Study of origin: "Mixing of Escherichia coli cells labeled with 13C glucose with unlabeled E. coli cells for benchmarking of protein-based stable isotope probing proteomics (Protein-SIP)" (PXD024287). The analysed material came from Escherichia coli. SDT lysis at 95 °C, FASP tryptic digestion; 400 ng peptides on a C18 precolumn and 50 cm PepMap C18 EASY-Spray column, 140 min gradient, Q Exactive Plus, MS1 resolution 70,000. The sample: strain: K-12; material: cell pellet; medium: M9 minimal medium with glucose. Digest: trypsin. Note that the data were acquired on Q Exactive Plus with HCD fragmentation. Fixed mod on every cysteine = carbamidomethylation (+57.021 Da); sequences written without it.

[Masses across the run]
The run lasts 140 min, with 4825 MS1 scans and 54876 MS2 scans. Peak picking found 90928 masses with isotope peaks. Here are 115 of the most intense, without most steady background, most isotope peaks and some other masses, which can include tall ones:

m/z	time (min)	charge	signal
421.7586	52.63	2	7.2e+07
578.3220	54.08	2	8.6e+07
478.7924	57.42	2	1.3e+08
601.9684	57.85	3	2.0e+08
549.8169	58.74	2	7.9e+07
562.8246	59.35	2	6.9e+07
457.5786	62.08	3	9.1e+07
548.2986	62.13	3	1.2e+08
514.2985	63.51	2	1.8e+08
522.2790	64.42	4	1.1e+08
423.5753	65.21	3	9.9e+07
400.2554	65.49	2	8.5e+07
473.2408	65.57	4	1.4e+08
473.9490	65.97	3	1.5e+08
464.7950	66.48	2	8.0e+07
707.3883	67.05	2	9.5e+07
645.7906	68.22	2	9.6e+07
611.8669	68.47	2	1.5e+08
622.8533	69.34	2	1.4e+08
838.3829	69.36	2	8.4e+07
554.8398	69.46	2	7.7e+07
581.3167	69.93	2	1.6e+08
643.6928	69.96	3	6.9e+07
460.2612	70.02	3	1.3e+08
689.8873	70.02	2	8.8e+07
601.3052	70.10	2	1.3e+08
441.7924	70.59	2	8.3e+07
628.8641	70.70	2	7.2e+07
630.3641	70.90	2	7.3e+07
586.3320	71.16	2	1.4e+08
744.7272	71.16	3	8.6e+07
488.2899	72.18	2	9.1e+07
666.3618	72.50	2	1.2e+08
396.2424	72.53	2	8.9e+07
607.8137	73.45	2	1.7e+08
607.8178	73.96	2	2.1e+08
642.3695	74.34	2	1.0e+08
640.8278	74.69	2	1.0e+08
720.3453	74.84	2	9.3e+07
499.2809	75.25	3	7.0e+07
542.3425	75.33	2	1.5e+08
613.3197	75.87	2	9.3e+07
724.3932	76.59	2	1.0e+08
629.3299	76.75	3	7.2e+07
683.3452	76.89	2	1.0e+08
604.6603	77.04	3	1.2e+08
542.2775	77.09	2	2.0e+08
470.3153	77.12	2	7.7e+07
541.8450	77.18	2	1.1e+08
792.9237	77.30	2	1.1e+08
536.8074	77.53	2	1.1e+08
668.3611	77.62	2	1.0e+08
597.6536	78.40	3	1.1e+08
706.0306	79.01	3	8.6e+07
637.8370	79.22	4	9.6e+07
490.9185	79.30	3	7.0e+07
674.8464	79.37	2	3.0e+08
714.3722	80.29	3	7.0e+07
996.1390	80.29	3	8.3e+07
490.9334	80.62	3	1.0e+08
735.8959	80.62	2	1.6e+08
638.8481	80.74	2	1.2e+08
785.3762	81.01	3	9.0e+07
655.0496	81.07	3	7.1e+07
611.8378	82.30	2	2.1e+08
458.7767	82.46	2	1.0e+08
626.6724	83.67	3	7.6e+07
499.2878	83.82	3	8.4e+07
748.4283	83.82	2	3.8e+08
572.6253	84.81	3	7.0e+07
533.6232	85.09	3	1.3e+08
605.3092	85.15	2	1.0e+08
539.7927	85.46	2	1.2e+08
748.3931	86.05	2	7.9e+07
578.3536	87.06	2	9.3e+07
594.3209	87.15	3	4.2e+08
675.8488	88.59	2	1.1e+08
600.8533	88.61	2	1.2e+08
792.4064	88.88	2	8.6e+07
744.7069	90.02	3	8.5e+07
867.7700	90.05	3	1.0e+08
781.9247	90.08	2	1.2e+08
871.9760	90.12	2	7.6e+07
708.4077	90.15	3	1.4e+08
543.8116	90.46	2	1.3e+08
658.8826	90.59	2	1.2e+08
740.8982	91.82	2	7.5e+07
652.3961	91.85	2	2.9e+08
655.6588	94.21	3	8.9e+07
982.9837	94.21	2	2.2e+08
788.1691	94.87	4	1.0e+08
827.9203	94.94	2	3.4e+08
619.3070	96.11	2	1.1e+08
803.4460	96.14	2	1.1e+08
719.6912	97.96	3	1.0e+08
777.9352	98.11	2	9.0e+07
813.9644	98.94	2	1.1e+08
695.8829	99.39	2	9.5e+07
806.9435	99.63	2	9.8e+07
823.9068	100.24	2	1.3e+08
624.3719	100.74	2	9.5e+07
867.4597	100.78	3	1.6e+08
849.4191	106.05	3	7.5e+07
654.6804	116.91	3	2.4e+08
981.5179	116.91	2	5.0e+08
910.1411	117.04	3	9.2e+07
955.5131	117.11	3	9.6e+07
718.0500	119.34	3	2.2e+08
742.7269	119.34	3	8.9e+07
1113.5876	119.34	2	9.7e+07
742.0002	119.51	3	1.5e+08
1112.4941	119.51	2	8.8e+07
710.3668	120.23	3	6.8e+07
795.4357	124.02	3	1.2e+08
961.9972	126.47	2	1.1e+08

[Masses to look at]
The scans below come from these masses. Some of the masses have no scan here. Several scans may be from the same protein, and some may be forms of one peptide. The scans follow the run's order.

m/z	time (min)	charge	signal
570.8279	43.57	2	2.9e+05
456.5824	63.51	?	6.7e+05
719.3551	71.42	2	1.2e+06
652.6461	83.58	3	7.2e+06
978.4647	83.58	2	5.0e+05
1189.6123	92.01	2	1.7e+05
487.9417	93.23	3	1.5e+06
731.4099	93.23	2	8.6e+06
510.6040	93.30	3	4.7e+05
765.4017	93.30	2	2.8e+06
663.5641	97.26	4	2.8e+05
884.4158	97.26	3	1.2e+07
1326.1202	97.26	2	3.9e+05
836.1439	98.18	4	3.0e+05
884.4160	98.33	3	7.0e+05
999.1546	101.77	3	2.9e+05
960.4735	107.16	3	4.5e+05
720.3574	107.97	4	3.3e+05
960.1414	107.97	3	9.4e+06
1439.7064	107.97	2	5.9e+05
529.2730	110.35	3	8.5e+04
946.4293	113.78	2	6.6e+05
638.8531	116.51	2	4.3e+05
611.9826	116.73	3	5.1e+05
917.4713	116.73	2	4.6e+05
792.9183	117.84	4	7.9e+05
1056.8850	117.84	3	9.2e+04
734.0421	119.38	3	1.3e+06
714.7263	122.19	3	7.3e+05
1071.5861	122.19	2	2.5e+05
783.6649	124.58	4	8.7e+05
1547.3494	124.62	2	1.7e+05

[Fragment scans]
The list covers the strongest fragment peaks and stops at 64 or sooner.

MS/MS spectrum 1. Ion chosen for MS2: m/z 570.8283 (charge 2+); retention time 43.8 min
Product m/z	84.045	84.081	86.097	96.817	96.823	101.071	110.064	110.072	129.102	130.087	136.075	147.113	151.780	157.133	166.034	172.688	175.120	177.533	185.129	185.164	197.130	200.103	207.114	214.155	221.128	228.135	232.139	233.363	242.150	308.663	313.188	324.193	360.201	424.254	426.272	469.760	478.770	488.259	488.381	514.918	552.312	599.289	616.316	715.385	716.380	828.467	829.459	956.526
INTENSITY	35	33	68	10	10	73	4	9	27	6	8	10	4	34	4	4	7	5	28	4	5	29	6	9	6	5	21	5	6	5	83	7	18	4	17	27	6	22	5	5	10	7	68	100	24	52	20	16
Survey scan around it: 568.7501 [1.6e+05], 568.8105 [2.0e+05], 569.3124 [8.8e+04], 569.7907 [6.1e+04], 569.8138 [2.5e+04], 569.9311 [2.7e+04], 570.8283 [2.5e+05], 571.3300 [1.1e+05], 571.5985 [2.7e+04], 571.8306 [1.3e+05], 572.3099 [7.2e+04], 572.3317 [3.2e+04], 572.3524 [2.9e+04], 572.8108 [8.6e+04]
Assigned peaks:
715.385  y(6)
313.188  b(3)
101.071  imm(Q)
616.316  y(5)
86.097  imm(L/I)
828.467  y(7)
84.045  imm(Q-NH3)
157.133  a(2)
200.103  int(AQ)
185.129  b(2)
488.259  y(4)
232.139  y(2)
360.201  y(3)
426.272  b(4)
956.526  y(8)
214.155  int(QI-CO)
175.120  y(1)
599.289  y(5)-NH3
242.150  int(QI)
478.770  y(8)++
228.135  int(VQ)
308.663  y(5)++
Leading candidate: LAQIVQQQGR
Est. probability: 0.99

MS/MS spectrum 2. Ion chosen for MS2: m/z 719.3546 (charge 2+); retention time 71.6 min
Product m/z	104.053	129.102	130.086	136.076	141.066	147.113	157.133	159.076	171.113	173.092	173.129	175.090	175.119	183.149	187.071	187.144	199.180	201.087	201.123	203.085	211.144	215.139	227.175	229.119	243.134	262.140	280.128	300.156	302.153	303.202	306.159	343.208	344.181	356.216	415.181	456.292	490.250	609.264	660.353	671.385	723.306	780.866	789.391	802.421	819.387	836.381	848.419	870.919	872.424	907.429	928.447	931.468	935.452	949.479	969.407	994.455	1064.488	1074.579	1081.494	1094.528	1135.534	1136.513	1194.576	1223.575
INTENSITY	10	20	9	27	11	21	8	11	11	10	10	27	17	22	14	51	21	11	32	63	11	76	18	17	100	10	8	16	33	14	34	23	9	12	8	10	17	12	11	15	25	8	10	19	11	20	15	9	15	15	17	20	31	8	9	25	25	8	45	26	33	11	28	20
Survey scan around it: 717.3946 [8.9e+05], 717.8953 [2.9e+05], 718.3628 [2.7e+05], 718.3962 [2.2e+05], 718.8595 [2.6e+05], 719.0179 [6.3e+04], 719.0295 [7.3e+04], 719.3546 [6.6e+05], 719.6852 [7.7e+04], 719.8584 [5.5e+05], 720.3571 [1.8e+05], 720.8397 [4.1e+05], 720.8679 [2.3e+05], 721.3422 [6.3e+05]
Assigned peaks:
215.139  b(2)
187.144  a(2)
136.076  imm(Y)
1094.528  y(9)
343.208  y(3)
1223.575  y(10)
931.468  y(8)
802.421  y(7)
175.119  y(1)
671.385  y(6)
456.292  y(4)
104.053  imm(M)
344.181  b(3)
Leading candidate: TLEYEMSQLPAR
Est. probability: 0.99

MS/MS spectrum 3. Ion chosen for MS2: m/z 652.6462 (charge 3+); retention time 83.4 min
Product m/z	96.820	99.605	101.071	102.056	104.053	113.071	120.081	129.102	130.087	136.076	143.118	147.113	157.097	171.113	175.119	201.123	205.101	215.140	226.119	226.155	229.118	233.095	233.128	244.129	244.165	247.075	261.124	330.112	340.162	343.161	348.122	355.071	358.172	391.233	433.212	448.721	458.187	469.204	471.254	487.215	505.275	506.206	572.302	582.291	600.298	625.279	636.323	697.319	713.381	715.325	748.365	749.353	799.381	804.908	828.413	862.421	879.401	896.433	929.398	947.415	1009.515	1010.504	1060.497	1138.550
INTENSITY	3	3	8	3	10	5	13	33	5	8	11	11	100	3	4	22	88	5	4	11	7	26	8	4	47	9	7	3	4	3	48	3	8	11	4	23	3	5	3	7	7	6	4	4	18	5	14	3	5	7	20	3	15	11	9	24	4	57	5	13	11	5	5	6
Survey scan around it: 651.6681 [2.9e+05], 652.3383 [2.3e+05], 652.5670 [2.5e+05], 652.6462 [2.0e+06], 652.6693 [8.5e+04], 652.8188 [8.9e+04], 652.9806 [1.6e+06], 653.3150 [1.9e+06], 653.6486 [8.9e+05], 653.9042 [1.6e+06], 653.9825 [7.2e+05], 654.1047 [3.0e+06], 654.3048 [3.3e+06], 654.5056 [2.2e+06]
Assigned peaks:
205.101  a(2)
896.433  y(7)
348.122  b(3)
244.165  y(2)
129.102  y(1)-H2O
233.095  b(2)
862.421  y(15)++
448.721  y(7)++
201.123  int(DI-CO)
748.365  y(13)++
799.381  y(6)
636.323  y(5)
947.415  b(9)
120.081  imm(F)
1009.515  y(8)
226.155  y(2)-H2O
804.908  y(14)++
143.118  int(IG-CO)
147.113  y(1)
391.233  y(3)
104.053  imm(M)
247.075  int(MD)
358.172  int(GGDK)
233.128  int(PY-CO)
136.076  imm(Y)
505.275  y(4)
261.124  int(PY)
229.118  int(DI)
1138.550  y(9)
506.206  int(PYMN)
1060.497  b(10)
130.087  y(1)-NH3
929.398  b(9)-H2O
244.129  int(DK)
879.401  y(7)-NH3
102.056  imm(E)
171.113  int(IG)
343.161  int(DIGG)
330.112  b(3)-H2O
Leading candidate: TMDIGGDKELPYMNFPK
Est. probability: 0.99

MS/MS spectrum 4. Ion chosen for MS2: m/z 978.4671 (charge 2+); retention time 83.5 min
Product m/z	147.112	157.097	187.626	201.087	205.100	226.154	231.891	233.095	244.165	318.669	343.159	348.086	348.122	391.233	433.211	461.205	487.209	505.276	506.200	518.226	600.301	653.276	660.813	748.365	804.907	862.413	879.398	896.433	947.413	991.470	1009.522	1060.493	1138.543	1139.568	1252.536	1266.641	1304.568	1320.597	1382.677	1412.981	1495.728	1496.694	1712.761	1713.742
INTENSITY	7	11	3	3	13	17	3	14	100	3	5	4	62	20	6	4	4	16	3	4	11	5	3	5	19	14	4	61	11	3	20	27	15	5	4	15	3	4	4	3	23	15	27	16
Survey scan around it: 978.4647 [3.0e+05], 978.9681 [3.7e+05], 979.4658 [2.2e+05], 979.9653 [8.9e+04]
Same neutral mass as scan 3, in a different charge state and at about the same time. The peaks in common include that scan's y(3), y(4), y(7), y(8), y(9), y(13)++, y(14)++ and y(15)++.
Assigned peaks:
244.165  y(2)
348.122  b(3)
896.433  y(7)
1060.493  b(10)
1712.761  b(15)
1495.728  y(13)
1009.522  y(8)
391.233  y(3)
804.907  y(14)++
226.154  y(2)-H2O
505.276  y(4)
1266.641  y(10)
1138.543  y(9)
233.095  b(2)
862.413  y(15)++
205.100  a(2)
947.413  b(9)
147.112  y(1)
433.211  a(4)
343.159  int(DIGG)
653.276  int(PYMNF)
748.365  y(13)++
1320.597  b(12)
879.398  y(7)-NH3
461.205  b(4)
518.226  b(5)
660.813  b(12)++
Leading candidate: TMDIGGDKELPYMNFPK
Est. probability: 0.99

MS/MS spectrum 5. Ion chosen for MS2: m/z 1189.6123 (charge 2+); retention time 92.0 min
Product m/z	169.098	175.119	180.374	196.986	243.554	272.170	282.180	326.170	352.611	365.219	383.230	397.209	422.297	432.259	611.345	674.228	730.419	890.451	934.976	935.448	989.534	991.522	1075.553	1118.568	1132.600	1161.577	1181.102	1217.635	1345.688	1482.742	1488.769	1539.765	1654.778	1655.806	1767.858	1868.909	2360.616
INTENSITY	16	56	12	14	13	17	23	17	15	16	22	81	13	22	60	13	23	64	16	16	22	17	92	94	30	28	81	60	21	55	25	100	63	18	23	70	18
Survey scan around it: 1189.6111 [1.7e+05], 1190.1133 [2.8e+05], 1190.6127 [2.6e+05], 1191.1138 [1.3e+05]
Assigned peaks:
1539.765  y(14)
1118.568  y(10)
1075.553  y(20)++
1181.102  precursor-NH3++
397.209  b(4)
1868.909  y(17)
890.451  y(8)
1654.778  y(15)
1217.635  y(11)
611.345  b(6)
175.119  y(1)
1482.742  y(13)
1161.577  b(11)
1488.769  b(14)
282.180  int(LPA)
730.419  y(7)
1767.858  y(16)
989.534  y(9)
432.259  y(4)
383.230  int(PAIT)
1345.688  y(12)
326.170  b(3)
991.522  y(18)++
934.976  y(17)++
169.098  int(PA)
Leading candidate: DLPAITLDGHQVEVCANIGTVR
Est. probability: 0.99

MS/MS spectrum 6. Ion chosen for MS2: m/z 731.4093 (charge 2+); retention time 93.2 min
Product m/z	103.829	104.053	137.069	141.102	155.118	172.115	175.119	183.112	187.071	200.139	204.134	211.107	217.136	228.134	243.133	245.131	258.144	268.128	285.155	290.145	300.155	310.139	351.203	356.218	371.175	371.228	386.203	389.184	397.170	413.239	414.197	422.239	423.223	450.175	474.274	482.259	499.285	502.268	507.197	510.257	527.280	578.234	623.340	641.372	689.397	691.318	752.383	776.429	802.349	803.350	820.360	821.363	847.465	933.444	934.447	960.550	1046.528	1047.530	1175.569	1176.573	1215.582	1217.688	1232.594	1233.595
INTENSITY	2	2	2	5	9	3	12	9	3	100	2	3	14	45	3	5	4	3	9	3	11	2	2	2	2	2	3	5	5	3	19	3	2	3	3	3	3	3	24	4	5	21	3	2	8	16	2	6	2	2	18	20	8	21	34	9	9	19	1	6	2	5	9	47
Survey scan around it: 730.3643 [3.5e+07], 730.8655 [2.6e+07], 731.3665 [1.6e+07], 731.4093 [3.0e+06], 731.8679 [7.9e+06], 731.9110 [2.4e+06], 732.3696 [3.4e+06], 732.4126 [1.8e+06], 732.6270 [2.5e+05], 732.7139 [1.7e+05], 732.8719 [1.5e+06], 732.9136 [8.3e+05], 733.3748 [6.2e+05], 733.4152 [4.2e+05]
Assigned peaks:
217.136  a(2)
960.550  y(10)
689.397  y(7)
847.465  y(9)
776.429  y(8)
245.131  b(2)
1217.688  y(13)
389.184  b(4)
474.274  a(5)
422.239  y(4)
502.268  b(5)
104.053  imm(M)
371.175  b(4)-H2O
351.203  y(3)
204.134  y(2)
Leading candidate: MISGILASPGIAFGK
Est. probability: 0.90
Likely also present: NIGEILELAGCDR (2+), giving y(1) 175.119, b(2) 228.134, b(3) 285.155, y(2) 290.145, b(4) 414.197, y(3) 450.175, y(4) 507.197, b(5) 527.280, y(5) 578.234, y(6) 691.318, y(7) 820.360, y(8) 933.444, y(9) 1046.528, y(10) 1175.569, y(11) 1232.594

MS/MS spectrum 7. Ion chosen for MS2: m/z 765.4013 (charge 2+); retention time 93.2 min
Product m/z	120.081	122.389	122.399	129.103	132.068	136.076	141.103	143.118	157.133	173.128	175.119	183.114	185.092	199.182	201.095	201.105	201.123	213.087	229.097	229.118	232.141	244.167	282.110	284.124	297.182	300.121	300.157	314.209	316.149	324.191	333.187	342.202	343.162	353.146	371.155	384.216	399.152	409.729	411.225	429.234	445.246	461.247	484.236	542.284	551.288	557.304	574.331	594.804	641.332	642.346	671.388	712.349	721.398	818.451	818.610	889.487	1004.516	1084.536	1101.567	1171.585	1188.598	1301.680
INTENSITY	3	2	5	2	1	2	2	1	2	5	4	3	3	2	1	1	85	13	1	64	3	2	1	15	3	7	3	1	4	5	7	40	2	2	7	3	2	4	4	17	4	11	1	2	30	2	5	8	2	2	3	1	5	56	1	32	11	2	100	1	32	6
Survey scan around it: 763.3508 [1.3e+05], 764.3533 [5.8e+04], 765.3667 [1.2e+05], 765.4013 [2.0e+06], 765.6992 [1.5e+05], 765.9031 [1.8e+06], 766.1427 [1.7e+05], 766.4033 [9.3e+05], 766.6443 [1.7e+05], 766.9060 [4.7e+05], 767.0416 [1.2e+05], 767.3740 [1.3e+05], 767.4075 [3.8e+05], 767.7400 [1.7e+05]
Assigned peaks:
1101.567  y(10)
201.123  a(2)
229.118  b(2)
818.451  y(7)
342.202  b(3)
889.487  y(8)
1188.598  y(11)
551.288  y(10)++
429.234  b(4)
284.124  int(PDA)
213.087  int(PD)
461.247  y(4)
1004.516  y(9)
594.804  y(11)++
333.187  y(3)
371.155  int(SPDA)
300.121  int(SPD)
1301.680  y(12)
574.331  y(5)
324.191  b(3)-H2O
721.398  y(6)
175.119  y(1)
409.729  y(7)++
411.225  b(4)-H2O
445.246  y(8)++
232.141  y(2)
185.092  int(SP)
120.081  imm(F)
557.304  y(5)-NH3
1084.536  y(10)-NH3
542.284  y(10)-H2O++
642.346  y(12)-H2O++
641.332  int(PDAPFI)
712.349  b(7)
282.110  int(SPD-H2O)
314.209  a(3)
Leading candidate: DILSPDAPFIQTGR
Est. probability: 0.99

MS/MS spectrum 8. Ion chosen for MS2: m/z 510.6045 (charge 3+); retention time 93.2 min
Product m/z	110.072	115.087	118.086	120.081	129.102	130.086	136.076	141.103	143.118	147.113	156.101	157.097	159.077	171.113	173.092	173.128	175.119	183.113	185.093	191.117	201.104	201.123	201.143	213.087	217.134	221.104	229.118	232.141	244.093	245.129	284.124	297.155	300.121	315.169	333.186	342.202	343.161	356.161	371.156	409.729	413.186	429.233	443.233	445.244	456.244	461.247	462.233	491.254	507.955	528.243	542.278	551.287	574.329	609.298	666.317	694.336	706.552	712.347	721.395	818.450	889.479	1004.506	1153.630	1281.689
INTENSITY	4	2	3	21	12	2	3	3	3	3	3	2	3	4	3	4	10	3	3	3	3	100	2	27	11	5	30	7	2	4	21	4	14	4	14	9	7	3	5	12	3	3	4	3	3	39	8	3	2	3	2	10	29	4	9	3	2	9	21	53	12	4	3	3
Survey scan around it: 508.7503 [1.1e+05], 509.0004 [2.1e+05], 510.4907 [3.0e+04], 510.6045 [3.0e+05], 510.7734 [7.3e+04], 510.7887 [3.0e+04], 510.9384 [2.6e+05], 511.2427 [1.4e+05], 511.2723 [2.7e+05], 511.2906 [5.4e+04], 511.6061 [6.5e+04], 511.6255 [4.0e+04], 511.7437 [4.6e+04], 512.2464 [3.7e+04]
Same neutral mass as scan 7, in a different charge state and at about the same time. The peaks in common include scan 7's y(5), y(6), y(7), y(7)++, y(8), y(8)++, y(9) and y(10)++.
Assigned peaks:
201.123  a(2)
818.450  y(7)
461.247  y(4)
229.118  b(2)
574.329  y(5)
213.087  int(PD)
721.395  y(6)
120.081  imm(F)
284.124  int(PDA)
333.186  y(3)
300.121  int(SPD)
409.729  y(7)++
889.479  y(8)
217.134  int(PF-CO)
175.119  y(1)
551.287  y(10)++
342.202  b(3)
712.347  b(7)
232.141  y(2)
371.156  int(SPDA)
245.129  int(PF)
443.233  y(4)-H2O
1004.506  y(9)
159.077  int(TG)
429.233  b(4)
528.243  int(PDAPF)
185.093  int(SP)
445.244  y(8)++
694.336  b(7)-H2O
157.097  int(SP-CO)
542.278  y(10)-H2O++
Leading candidate: DILSPDAPFIQTGR
Est. probability: 0.99

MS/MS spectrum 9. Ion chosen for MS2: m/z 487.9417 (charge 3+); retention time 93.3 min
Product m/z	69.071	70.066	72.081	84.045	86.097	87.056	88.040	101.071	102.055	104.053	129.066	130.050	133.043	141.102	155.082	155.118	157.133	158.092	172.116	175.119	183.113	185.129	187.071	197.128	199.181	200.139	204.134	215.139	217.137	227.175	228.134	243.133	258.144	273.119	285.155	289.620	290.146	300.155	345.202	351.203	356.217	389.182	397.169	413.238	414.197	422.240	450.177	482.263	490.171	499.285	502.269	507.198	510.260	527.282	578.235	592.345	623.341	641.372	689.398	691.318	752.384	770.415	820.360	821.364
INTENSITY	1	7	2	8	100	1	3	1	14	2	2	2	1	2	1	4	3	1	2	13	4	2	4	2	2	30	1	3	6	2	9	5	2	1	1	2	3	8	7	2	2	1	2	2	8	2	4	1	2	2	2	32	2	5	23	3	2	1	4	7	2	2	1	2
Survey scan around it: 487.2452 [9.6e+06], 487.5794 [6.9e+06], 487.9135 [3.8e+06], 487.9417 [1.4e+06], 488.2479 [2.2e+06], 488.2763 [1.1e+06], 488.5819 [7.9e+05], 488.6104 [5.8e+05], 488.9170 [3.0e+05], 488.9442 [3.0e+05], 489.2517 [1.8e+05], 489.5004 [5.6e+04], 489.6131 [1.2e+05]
The same neutral mass as scan 6, at another charge and at about the same time. Recurring here: scan 6's b(4), b(5), y(2), y(3), y(4) and y(7).
Assigned peaks:
86.097  imm(L/I)
345.202  y(7)++
70.066  imm(P)
217.137  a(2)
689.398  y(7)
592.345  y(6)
422.240  y(4)
104.053  imm(M)
258.144  int(ISG)
351.203  y(3)
502.269  b(5)
204.134  y(2)
389.182  b(4)
482.263  precursor-NH3+++
Leading candidate: MISGILASPGIAFGK
Est. probability: 0.99
Likely also present: NIGEILELAGCDR (3+), giving y(1) 175.119, b(2) 228.134, b(3) 285.155, y(2) 290.146, b(4) 414.197, y(3) 450.177, y(4) 507.198, b(5) 527.282, y(5) 578.235, y(6) 691.318, y(7) 820.360

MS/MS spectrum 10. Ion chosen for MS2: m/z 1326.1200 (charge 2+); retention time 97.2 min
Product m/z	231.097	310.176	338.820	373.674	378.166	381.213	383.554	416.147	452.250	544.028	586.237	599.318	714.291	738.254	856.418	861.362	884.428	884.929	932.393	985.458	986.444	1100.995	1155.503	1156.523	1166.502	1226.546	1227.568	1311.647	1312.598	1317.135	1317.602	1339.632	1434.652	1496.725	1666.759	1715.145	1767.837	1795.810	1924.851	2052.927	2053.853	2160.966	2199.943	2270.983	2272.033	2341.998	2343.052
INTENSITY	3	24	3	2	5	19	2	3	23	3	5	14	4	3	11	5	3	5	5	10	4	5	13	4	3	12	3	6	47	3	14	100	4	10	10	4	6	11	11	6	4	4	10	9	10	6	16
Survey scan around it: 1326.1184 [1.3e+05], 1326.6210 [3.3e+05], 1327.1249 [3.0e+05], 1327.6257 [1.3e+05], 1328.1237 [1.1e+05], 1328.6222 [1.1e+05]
Assigned peaks:
1339.632  b(11)
1312.598  y(11)
310.176  y(2)
452.250  y(4)
381.213  y(3)
1317.602  precursor-NH3++
599.318  y(5)
1155.503  b(9)
1226.546  b(10)
1924.851  b(16)
856.418  y(7)
1795.810  b(15)
1666.759  b(14)
985.458  y(8)
1496.725  y(13)
2270.983  b(19)
1767.837  y(15)
2052.927  b(17)
884.929  y(15)++ isotope
378.166  b(3)
586.237  int(PTEEE)
2160.966  y(18)
714.291  int(PTEEEQ)
884.428  y(15)++
231.097  b(2)
Leading candidate: TEFLFMDRDALPTEEEQFAAYK
Est. probability: 0.99

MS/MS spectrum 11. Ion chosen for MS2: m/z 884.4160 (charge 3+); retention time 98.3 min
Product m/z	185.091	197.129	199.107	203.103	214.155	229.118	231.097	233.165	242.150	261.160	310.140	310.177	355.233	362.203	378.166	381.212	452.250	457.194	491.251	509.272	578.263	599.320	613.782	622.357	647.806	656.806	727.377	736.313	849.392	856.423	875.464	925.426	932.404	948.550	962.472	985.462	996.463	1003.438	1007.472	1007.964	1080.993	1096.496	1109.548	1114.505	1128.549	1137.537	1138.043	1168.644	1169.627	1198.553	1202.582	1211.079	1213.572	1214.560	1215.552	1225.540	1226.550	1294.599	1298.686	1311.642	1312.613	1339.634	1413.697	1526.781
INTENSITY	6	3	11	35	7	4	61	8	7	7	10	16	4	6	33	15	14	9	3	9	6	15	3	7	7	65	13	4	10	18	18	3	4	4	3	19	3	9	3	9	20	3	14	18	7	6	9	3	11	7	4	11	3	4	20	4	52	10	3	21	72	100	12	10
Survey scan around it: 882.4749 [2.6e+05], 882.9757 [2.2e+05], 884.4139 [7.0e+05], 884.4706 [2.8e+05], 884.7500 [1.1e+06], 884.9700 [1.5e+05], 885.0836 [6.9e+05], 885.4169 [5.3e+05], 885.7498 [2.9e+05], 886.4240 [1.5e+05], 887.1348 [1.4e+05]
Same neutral mass as scan 10, in a different charge state. The peaks in common include that scan's b(11), y(2), y(3), y(4), y(5), y(7), y(8) and y(11).
Assigned peaks:
1339.634  b(11)
1312.613  y(11)
656.806  y(11)++
231.097  b(2)
1226.550  b(10)
203.103  a(2)
378.166  b(3)
1311.642  a(11)
1080.993  y(18)++
1215.552  y(10)
985.462  y(8)
856.423  y(7)
1114.505  y(9)
310.177  y(2)
381.212  y(3)
599.320  y(5)
452.250  y(4)
727.377  y(6)
199.107  int(PT)
1211.079  y(20)++
1294.599  y(11)-H2O
1138.043  y(19)++ isotope
457.194  int(PTEE)
233.165  int(FL-CO)
261.160  int(FL)
647.806  y(11)-H2O++
1198.553  a(10)
578.263  b(9)++
1137.537  y(19)++
1007.472  y(17)++
491.251  b(4)
1096.496  y(9)-H2O
613.782  b(10)++
Leading candidate: TEFLFMDRDALPTEEEQFAAYK
Est. probability: 0.99

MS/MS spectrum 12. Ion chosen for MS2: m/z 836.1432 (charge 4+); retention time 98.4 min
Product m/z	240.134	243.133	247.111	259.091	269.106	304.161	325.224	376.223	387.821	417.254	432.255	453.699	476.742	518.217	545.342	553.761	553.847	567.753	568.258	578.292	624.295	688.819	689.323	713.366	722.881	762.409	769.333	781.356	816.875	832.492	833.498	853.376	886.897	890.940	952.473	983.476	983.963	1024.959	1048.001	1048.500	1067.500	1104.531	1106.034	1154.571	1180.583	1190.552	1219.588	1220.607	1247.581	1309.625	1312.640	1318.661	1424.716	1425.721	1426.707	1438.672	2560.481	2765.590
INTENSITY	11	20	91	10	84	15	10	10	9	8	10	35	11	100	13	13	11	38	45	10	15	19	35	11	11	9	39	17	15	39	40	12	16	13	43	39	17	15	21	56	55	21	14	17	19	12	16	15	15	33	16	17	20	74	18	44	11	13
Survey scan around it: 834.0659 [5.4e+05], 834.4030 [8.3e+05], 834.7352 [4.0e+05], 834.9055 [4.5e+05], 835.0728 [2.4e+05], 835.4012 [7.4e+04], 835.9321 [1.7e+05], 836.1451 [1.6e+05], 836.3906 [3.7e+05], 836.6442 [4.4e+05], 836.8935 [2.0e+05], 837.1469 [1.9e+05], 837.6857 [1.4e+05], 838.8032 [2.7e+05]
Assigned peaks:
518.217  b(10)++
269.106  b(2)
1067.500  y(8)
568.258  b(11)++ isotope
1438.672  y(11)
952.473  y(7)
769.333  b(8)
983.476  y(17)++
567.753  b(11)++
453.699  b(9)++
1309.625  y(10)
1048.001  y(18)++
1104.531  y(19)++
243.133  int(IE)
1180.583  y(9)
688.819  b(13)++
781.356  b(15)++
886.897  b(18)-H2O++
1219.588  a(12)
304.161  y(2)
624.295  b(12)++
1247.581  b(12)
816.875  b(16)++
890.940  y(15)++
545.342  y(4)
476.742  y(7)++
259.091  int(EE)
432.255  y(3)
Leading candidate: HMTADAAAHEVIEGQASALEELDDEYLKER
Est. probability: 0.99

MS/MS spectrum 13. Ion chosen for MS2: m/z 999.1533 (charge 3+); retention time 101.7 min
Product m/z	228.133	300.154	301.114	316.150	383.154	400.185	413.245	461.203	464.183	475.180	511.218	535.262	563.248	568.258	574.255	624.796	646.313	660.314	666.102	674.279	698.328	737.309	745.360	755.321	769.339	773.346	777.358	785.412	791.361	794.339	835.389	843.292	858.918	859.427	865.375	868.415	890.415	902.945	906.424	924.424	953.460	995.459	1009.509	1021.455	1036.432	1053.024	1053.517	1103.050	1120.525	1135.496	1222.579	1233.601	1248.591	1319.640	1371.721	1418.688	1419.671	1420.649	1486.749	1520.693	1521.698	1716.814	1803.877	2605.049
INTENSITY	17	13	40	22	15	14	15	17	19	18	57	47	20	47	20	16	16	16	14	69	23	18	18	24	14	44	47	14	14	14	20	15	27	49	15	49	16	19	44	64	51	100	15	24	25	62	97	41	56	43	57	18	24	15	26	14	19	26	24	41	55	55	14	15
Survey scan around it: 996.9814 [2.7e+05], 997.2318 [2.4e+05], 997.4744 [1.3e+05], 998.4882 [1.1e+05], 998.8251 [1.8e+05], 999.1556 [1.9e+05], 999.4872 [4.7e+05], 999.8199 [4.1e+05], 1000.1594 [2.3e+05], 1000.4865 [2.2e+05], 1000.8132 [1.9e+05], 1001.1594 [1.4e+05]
Assigned peaks:
1053.517  y(19)++ isotope
674.279  b(6)-H2O
1053.024  y(19)++
511.218  y(8)++
1120.525  y(9)
1716.814  y(15)
1521.698  y(13) isotope
859.427  y(15)++ isotope
535.262  y(4)
773.346  b(7)-H2O
906.424  y(7)
1520.693  y(13)
301.114  int(N(deam)GQ)
858.918  y(15)++
1021.455  y(8)
698.328  y(5)
316.150  a(3)
835.389  y(6)
1419.671  y(12)
464.183  int(N(deam)GQY)
1233.601  y(10)
890.415  b(8)
1009.509  y(18)++
383.154  b(4)-H2O
1803.877  y(16)
400.185  int(VN(deam)GQ)
791.361  b(7)
Leading candidate: EVN(deam)GQYVVSITSPVTGEIVDAHYSWSR via the M+1 peak
Est. probability: 0.80
Other candidates: EVNGQ(deam)YVVSITSPVTGEIVDAHYSWSR via the M+1 peak (0.10)

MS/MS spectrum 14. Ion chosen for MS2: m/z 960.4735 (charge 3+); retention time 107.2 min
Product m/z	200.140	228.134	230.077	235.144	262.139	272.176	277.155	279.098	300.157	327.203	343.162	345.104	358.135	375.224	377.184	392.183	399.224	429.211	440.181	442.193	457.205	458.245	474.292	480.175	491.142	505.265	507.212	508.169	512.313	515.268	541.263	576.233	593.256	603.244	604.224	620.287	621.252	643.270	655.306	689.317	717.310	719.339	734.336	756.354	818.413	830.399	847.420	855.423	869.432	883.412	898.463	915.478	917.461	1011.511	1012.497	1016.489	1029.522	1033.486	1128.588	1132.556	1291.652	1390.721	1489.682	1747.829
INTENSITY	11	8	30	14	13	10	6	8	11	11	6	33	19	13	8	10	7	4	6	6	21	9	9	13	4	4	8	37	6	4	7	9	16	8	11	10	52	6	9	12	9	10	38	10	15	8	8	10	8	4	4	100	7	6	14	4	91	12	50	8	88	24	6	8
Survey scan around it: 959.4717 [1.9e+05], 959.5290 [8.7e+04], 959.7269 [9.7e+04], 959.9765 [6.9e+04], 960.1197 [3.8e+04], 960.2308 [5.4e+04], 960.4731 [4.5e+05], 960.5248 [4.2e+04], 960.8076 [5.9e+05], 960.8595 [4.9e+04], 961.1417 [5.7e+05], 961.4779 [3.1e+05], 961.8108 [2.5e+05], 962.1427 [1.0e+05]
Assigned peaks:
915.478  y(8)
1029.522  y(9)
1291.652  y(11)
621.252  b(5)
1128.588  y(10)
734.336  b(6)
508.169  b(4)
345.104  b(3)
230.077  b(2)
1390.721  y(12)
457.205  int(VN(deam)NQ)
358.135  int(N(deam)NQ)
593.256  a(5)
1012.497  y(9)-NH3
262.139  y(2)
480.175  a(4)
375.224  y(3)
1033.486  b(9)
604.224  b(5)-NH3
200.140  int(QV-CO)
300.157  int(LDA)
392.183  int(DYL)
474.292  y(4)
717.310  b(6)-NH3
458.245  y(8)++
847.420  b(7)
228.134  int(QV)
603.244  b(5)-H2O
830.399  b(7)-NH3
507.212  int(DDYL)
377.184  int(YVN)
1132.556  b(10)
279.098  int(DY)
399.224  int(LDAV)
541.263  int(PTNEV)
1011.511  y(9)-H2O
442.193  int(PTNE)
1489.682  b(13)
343.162  int(NEV)
277.155  int(YL)
491.142  b(4)-NH3
515.268  y(9)++
505.265  int(DYLI)
Leading candidate: NDDYLILDAVN(deam)NQVYVNPTNEVIDK
Est. probability: 0.45
Other candidates: NDDYLILDAVNN(deam)QVYVNPTNEVIDK (0.30); NDDYLILDAVNNQVYVNPTNEVIDK via the M+1 peak (0.25)

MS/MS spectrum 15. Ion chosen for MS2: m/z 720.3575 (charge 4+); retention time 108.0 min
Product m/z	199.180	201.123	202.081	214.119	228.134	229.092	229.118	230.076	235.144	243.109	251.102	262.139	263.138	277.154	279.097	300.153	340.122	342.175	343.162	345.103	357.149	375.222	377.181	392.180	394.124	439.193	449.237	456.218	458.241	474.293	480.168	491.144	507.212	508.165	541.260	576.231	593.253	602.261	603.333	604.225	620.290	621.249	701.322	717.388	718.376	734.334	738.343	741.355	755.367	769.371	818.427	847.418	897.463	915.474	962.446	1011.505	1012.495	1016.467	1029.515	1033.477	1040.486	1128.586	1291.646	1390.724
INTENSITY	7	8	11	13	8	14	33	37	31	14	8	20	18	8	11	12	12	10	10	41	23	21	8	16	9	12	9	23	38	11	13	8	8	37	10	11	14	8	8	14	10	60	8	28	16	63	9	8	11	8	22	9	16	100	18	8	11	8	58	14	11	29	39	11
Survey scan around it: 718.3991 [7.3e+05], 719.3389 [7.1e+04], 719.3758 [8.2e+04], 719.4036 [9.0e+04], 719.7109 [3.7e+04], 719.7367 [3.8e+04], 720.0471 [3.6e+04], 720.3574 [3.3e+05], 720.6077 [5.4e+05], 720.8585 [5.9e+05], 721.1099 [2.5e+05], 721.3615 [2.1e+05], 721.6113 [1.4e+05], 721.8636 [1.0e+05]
Assigned peaks:
915.474  y(8)
734.334  b(6)
621.249  b(5)
1029.515  y(9)
345.103  b(3)
1291.646  y(11)
458.241  y(8)++
230.076  b(2)
508.165  b(4)
229.118  int(LD)
235.144  int(VY-CO)
1128.586  y(10)
357.149  int(NNQ)
456.218  int(VNNQ)
818.427  y(7)
375.222  y(3)
262.139  y(2)
263.138  int(VY)
962.446  b(8)
392.180  int(DYL)
897.463  y(8)-H2O
604.225  b(5)-NH3
229.092  int(NN)
593.253  a(5)
1033.477  b(9)
243.109  int(NQ)
214.119  int(VN)
480.168  a(4)
300.153  int(LDA)
474.293  y(4)
1012.495  y(9)-NH3
279.097  int(DY)
202.081  a(2)
1390.724  y(12)
343.162  int(NEV)
541.260  int(PTNEV)
342.175  int(NQV)
449.237  y(8)-H2O++
847.418  b(7)
394.124  int(DDY)
228.134  int(QV)
1011.505  y(9)-H2O
377.181  int(YVN)
603.333  y(5)
251.102  int(DY-CO)
201.123  int(LD-CO)
277.154  int(YL)
491.144  b(4)-NH3
Leading candidate: NDDYLILDAVNNQVYVNPTNEVIDK
Est. probability: 0.99

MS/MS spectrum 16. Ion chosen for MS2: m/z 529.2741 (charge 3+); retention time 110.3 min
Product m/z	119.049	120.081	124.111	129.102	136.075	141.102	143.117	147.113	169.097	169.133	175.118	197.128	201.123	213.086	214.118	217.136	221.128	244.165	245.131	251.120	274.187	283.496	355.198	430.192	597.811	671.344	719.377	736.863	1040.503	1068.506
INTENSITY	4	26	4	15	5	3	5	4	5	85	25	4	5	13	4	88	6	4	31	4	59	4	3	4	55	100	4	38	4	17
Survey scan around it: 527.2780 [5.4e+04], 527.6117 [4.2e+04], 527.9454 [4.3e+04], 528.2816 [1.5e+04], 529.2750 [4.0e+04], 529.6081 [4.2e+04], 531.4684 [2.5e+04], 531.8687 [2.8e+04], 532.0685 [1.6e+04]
Assigned peaks:
671.344  y(11)++
217.136  a(2)
274.187  y(2)
597.811  y(10)++
736.863  y(12)++
245.131  b(2)
120.081  imm(F)
175.118  y(1)
201.123  int(IS)
Leading candidate: IMFPMIISVEEVR with a sodium ion in place of a proton (+21.982 Da); the site is not settled
Est. probability: 0.40

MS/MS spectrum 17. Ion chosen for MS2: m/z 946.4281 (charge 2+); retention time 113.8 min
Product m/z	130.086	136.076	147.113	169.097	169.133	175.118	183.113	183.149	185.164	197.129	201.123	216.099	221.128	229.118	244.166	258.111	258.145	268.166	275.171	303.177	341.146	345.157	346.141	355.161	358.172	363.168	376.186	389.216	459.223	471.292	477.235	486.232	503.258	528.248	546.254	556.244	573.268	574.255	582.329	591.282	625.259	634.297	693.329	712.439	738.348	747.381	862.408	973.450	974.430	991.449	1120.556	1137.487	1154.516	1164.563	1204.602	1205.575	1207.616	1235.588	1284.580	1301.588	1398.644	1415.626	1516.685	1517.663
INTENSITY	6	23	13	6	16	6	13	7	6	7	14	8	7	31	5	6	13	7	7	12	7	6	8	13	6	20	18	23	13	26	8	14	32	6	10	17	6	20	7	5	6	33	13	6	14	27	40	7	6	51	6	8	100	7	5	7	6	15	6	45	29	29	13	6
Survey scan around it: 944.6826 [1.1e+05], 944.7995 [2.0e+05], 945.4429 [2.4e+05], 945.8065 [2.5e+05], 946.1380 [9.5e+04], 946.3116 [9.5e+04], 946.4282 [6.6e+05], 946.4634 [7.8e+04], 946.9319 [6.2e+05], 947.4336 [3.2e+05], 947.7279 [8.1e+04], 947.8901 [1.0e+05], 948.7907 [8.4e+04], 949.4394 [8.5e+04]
Assigned peaks:
1154.516  y(9)
991.449  y(8)
1301.588  y(10)
862.408  y(7)
634.297  y(5)
503.258  y(4)
229.118  b(2)
1415.626  y(11)
747.381  y(6)
136.076  imm(Y)
389.216  y(3)
363.168  int(FTN)
574.255  b(5)-NH3
376.186  b(3)
201.123  a(2)
486.232  y(4)-NH3
738.348  b(6)
147.113  y(1)
1516.685  y(12)
258.145  y(2)-NH3
459.223  b(4)-H2O
1137.487  y(9)-NH3
216.099  int(TN)
477.235  b(4)
275.171  y(2)
973.450  y(8)-H2O
345.157  int(FTN-H2O)
130.086  y(1)-NH3
358.172  b(3)-H2O
573.268  b(5)-H2O
974.430  y(8)-NH3
591.282  b(5)
Leading candidate: LDFTNFYEDLMNNQK
Est. probability: 0.99

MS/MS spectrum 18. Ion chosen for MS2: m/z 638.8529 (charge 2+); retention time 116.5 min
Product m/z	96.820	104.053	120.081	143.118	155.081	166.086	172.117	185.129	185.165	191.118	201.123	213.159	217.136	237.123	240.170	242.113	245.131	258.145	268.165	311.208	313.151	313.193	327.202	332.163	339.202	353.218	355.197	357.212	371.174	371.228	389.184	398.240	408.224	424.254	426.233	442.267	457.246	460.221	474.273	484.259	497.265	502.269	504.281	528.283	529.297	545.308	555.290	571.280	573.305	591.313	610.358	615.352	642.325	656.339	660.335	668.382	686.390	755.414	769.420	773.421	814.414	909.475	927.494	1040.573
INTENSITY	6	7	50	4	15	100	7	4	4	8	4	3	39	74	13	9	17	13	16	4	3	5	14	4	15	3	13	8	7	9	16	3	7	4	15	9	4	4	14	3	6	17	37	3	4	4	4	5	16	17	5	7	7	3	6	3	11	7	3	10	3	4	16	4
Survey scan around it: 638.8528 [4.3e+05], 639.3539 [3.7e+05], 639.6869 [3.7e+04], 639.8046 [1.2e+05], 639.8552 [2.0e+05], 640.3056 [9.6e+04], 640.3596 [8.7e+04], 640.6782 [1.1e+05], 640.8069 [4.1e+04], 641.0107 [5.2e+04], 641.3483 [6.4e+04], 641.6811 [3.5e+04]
Compared with scan 9, this peptide measures about 185.11 Da lighter. The peaks in common include that scan's b(4) and b(5). Moved by the same mass: that scan's y(3) to 166.086 (y(1) here), y(4) to 237.123 (y(2) here), y(7) to 504.281 (y(5) here).
Assigned peaks:
166.086  y(1)
237.123  y(2)
120.081  imm(F)
217.136  a(2)
504.281  y(5)
591.313  y(6)
245.131  b(2)
502.269  b(5)
573.305  y(6)-H2O
927.494  b(10)
389.184  b(4)
268.165  int(PGI)
339.202  int(PGIA)
155.081  int(PG)
474.273  a(5)
355.197  int(SPGI)
258.145  int(ISG)
686.390  b(7)
773.421  b(8)
371.228  int(ISGI)
242.113  int(SPG)
104.053  imm(M)
615.352  b(6)
755.414  b(8)-H2O
371.174  b(4)-H2O
1040.573  b(11)
185.129  int(LA)
332.163  b(3)
201.123  int(IS)
668.382  b(7)-H2O
313.151  int(ASPG)
484.259  b(5)-H2O
Leading candidate: MISGILASPGIAF
Est. probability: 0.99

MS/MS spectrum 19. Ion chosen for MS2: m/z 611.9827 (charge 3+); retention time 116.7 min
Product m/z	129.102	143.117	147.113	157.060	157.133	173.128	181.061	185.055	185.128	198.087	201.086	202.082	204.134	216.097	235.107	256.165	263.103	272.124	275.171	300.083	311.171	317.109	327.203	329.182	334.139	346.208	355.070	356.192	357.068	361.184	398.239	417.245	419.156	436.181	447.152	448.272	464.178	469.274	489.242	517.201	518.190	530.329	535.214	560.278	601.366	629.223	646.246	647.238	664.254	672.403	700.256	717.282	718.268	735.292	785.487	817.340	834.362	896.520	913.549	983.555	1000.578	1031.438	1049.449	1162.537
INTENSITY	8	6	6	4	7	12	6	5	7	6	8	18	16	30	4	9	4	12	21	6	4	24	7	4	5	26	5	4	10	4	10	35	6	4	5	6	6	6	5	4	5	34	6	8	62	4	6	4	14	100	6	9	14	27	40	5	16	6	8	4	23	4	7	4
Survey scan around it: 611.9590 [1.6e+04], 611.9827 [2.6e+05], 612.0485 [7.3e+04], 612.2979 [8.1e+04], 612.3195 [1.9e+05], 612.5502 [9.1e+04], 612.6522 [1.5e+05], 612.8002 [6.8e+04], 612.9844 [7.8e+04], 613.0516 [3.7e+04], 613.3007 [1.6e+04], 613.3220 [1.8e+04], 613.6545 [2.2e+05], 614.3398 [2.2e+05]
Assigned peaks:
672.403  y(8)
601.366  y(7)
785.487  y(9)
417.245  y(5)
530.329  y(6)
216.097  int(SQ)
735.292  b(7)
346.208  y(4)
317.109  b(3)
1000.578  y(11)
275.171  y(3)
202.082  b(2)
834.362  b(8)
204.134  y(2)
718.268  b(7)-NH3
664.254  b(6)
272.124  int(AEA)
256.165  int(LAA)
717.282  b(7)-H2O
129.102  y(1)-H2O
201.086  int(AE)
913.549  y(10)
327.203  int(AALA)
185.128  int(LA)
1049.449  b(10)
157.133  int(LA-CO)
896.520  y(10)-NH3
464.178  b(4)
198.087  int(SQ-H2O)
646.246  b(6)-H2O
535.214  b(5)
300.083  b(3)-NH3
147.113  y(1)
817.340  b(8)-NH3
447.152  b(4)-NH3
334.139  int(DFA)
185.055  b(2)-NH3
518.190  b(5)-NH3
263.103  int(DF)
983.555  y(11)-NH3
329.182  y(4)-NH3
1031.438  b(10)-H2O
235.107  int(DF-CO)
436.181  a(4)
517.201  b(5)-H2O
1162.537  b(11)
Leading candidate: SNDFAEAVSQLAALAAAGK
Est. probability: 0.99

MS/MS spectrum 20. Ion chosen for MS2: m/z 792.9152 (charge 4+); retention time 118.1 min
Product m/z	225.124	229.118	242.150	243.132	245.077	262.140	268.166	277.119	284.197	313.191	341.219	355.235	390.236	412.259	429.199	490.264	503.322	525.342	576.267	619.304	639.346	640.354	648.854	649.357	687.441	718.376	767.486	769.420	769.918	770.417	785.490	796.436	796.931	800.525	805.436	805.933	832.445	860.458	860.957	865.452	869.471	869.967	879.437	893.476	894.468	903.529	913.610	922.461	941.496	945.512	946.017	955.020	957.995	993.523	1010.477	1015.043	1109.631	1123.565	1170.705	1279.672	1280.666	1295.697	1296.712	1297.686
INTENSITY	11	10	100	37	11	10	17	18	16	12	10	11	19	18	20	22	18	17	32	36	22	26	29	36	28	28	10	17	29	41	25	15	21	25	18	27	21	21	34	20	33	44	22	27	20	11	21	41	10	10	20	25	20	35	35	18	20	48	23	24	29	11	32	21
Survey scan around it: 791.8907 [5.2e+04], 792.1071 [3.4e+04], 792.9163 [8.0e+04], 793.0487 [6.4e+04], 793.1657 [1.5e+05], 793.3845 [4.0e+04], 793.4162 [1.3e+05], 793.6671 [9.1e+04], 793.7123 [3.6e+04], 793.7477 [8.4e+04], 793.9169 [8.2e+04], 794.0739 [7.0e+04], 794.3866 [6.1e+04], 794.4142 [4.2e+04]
Assigned peaks:
1123.565  b(10)-H2O
1010.477  b(9)-H2O
687.441  y(6)
893.476  y(15)++
800.525  y(7)
1170.705  y(10)
879.437  b(8)-H2O
860.458  y(22)+++
913.610  y(8)
957.995  y(16)++
390.236  y(3)
503.322  y(4)
262.140  y(2)
Leading candidate: EAIFEGHIMLLEDEELEQEIIALIKDK
Est. probability: 0.90

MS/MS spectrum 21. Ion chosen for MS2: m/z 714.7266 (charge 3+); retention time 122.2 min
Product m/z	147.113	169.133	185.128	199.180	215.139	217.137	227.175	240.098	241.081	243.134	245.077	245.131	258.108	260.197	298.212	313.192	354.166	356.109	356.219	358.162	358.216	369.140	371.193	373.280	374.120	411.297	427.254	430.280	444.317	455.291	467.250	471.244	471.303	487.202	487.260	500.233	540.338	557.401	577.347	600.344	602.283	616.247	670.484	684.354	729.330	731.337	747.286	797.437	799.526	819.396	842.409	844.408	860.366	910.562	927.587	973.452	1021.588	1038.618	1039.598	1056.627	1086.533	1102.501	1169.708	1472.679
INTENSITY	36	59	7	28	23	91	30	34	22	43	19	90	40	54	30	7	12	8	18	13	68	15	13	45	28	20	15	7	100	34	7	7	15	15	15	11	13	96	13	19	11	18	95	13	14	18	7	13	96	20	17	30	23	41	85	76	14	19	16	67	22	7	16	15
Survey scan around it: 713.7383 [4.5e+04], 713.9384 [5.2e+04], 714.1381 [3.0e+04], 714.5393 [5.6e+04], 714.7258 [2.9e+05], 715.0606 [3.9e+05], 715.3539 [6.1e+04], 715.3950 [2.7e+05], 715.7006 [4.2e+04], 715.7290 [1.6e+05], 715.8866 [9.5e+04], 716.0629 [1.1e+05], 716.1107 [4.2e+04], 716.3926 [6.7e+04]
Assigned peaks:
444.317  y(4)
799.526  y(7)
557.401  y(5)
670.484  y(6)
217.137  a(2)
245.131  b(2)
927.587  y(8)
973.452  b(8)
358.216  b(3)
1056.627  y(9)
260.197  y(2)
373.280  y(3)
243.134  int(LE)
910.562  y(8)-NH3
258.108  int(EQ)
147.113  y(1)
455.291  y(8)-H2O++
240.098  int(EQ-H2O)
227.175  int(LL)
844.408  b(7)
298.212  int(IIA)
374.120  int(EDE)
199.180  int(LL-CO)
215.139  int(LE-CO)
1086.533  b(9)
411.297  int(IIAL)
1038.618  y(9)-H2O
245.077  int(ED)
600.344  b(5)
356.219  int(LLE)
1039.598  y(9)-NH3
1169.708  y(10)
487.260  int(MLLE)
471.303  b(4)
487.202  int(LEDE)
1472.679  b(12)
427.254  int(EIIA)
358.162  int(LED)
371.193  int(LEQ)
500.233  int(ELEQ)
356.109  int(EDE-H2O)
471.244  int(LLED)
185.128  int(IA)
Leading candidate: IMLLEDEELEQEIIALIK
Est. probability: 0.99

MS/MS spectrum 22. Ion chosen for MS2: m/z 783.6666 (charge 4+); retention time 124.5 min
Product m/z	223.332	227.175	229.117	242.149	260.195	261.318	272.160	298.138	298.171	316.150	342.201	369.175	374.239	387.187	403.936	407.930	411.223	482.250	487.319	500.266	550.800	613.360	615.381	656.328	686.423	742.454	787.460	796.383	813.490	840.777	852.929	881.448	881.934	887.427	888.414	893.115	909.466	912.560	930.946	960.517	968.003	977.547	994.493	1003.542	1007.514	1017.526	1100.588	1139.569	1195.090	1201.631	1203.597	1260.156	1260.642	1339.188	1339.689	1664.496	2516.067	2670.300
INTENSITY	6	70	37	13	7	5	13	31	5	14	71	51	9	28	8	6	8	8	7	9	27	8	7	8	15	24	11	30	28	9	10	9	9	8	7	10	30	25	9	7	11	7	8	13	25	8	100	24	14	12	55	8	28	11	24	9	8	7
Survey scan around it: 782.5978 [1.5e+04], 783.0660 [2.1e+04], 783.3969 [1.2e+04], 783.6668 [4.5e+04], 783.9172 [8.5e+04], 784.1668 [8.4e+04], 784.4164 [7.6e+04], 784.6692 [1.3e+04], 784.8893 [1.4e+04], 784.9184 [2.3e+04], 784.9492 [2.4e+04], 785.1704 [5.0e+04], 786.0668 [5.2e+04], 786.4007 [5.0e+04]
Assigned peaks:
1100.588  y(10)
342.201  b(3)
227.175  b(2)
1203.597  y(22)++
229.117  int(ID)
298.138  int(DLS-H2O)
796.383  y(15)-H2O++
387.187  int(DLSA)
550.800  y(10)++
1339.689  y(25)++ isotope
1139.569  y(21)++
686.423  y(6)
1195.090  y(22)-NH3++
316.150  int(DLS)
242.149  int(IQ)
1003.542  y(9)
272.160  int(LSA)
1201.631  y(11)
1339.188  y(25)++
968.003  y(18)++
787.460  y(7)
374.239  y(3)
613.360  b(6)
1260.156  y(23)++
1017.526  y(19)++
487.319  y(4)
615.381  y(5)
260.195  y(2)
Leading candidate: IIDLSAIQDEVILVAADLTPSETAQLNLK with a calcium ion in place of two protons (+37.947 Da); the site is not settled
Est. probability: 0.90

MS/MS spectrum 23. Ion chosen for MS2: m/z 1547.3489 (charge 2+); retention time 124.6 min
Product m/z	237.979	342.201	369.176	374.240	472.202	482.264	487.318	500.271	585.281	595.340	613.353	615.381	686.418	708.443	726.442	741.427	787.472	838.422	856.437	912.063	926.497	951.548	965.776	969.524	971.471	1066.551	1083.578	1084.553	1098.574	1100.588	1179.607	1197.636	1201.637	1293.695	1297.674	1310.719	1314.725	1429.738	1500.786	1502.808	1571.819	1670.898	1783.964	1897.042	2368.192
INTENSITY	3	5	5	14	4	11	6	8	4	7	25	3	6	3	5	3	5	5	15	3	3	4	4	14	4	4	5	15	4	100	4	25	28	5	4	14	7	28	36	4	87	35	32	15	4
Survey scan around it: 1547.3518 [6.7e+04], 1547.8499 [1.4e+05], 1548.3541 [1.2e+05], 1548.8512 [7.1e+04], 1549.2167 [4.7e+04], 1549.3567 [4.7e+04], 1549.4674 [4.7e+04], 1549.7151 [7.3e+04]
Against scan 22, this peptide measures about 37.95 Da lighter. Shared peaks include scan 22's b(6), y(3), y(4), y(5), y(6), y(7), y(10) and y(11).
Assigned peaks:
1100.588  y(10)
1571.819  y(15)
1500.786  y(14)
1670.898  y(16)
1783.964  y(17)
1429.738  y(13)
1201.637  y(11)
613.353  b(6)
1197.636  b(11)
1897.042  y(18)
969.524  b(9)
1310.719  b(12)
374.240  y(3)
1314.725  y(12)
595.340  b(6)-H2O
686.418  y(6)
487.318  y(4)
787.472  y(7)
726.442  b(7)
1083.578  y(10)-NH3
342.201  b(3)
1293.695  b(12)-NH3
1179.607  b(11)-H2O
472.202  int(QDEV)
1297.674  y(12)-NH3
1098.574  b(10)
615.381  y(5)
Leading candidate: IIDLSAIQDEVILVAADLTPSETAQLNLK
Est. probability: 0.99

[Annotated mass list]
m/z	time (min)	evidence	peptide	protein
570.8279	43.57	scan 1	LAQIVQQQGR	traN
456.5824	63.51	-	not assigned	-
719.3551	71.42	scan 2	TLEYEMSQLPAR	traN
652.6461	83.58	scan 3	TMDIGGDKELPYMNFPK	ptsI
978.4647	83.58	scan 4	TMDIGGDKELPYMNFPK	ptsI
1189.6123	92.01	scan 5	DLPAITLDGHQVEVCANIGTVR	ptsI
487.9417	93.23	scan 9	MISGILASPGIAFGK	ptsI
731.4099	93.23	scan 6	MISGILASPGIAFGK	ptsI
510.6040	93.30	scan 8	DILSPDAPFIQTGR	traN
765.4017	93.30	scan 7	DILSPDAPFIQTGR	traN
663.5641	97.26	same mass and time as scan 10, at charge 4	TEFLFMDRDALPTEEEQFAAYK	ptsI
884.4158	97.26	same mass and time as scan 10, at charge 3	TEFLFMDRDALPTEEEQFAAYK	ptsI
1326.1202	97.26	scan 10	TEFLFMDRDALPTEEEQFAAYK	ptsI
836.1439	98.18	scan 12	HMTADAAAHEVIEGQASALEELDDEYLKER	ptsI
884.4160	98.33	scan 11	TEFLFMDRDALPTEEEQFAAYK	ptsI
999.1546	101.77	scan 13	EVN(deam)GQYVVSITSPVTGEIVDAHYSWSR via the M+1 peak (uncertain)	traN
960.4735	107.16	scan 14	NDDYLILDAVN(deam)NQVYVNPTNEVIDK (modification uncertain)	ptsI
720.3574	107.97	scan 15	NDDYLILDAVNNQVYVNPTNEVIDK	ptsI
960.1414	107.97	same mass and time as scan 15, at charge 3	NDDYLILDAVNNQVYVNPTNEVIDK	ptsI
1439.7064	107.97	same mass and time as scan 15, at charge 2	NDDYLILDAVNNQVYVNPTNEVIDK	ptsI
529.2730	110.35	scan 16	IMFPMIISVEEVR + a sodium ion in place of a proton (+21.982 Da) (site open) (only a guess)	ptsI, if the peptide is right
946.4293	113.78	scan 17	LDFTNFYEDLMNNQK	traN
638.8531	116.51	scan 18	MISGILASPGIAF	ptsI
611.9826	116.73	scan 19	SNDFAEAVSQLAALAAAGK	traN
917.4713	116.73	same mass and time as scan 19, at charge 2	SNDFAEAVSQLAALAAAGK	traN
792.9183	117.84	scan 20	EAIFEGHIMLLEDEELEQEIIALIKDK	ptsI
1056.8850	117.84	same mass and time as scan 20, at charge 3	EAIFEGHIMLLEDEELEQEIIALIKDK	ptsI
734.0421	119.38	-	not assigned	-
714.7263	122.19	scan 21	IMLLEDEELEQEIIALIK	ptsI
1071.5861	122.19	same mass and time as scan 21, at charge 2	IMLLEDEELEQEIIALIK	ptsI
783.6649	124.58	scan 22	IIDLSAIQDEVILVAADLTPSETAQLNLK plus a calcium ion in place of two protons (+37.947 Da), site not determined	ptsI
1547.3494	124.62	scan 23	IIDLSAIQDEVILVAADLTPSETAQLNLK	ptsI

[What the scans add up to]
- Scans 1, 2, 7, 8, 13, 17 and 19: 6 peptides of Mating pair stabilization protein TraN (traN, P24082). These scans cover residues 102-115, 175-213, 415-433, 523-532 and 564-578 of its 602 residues.
- Scans 3, 4, 5, 6, 9, 10, 11, 12, 14, 15, 18, 20, 21, 22 and 23: 10 peptides of Phosphoenolpyruvate-protein phosphotransferase (ptsI, P08839). These scans cover residues 1-15, 70-126, 146-174, 214-238, 258-279, 297-318 and 333-349 of its 575 residues. Scan 16 may belong here too.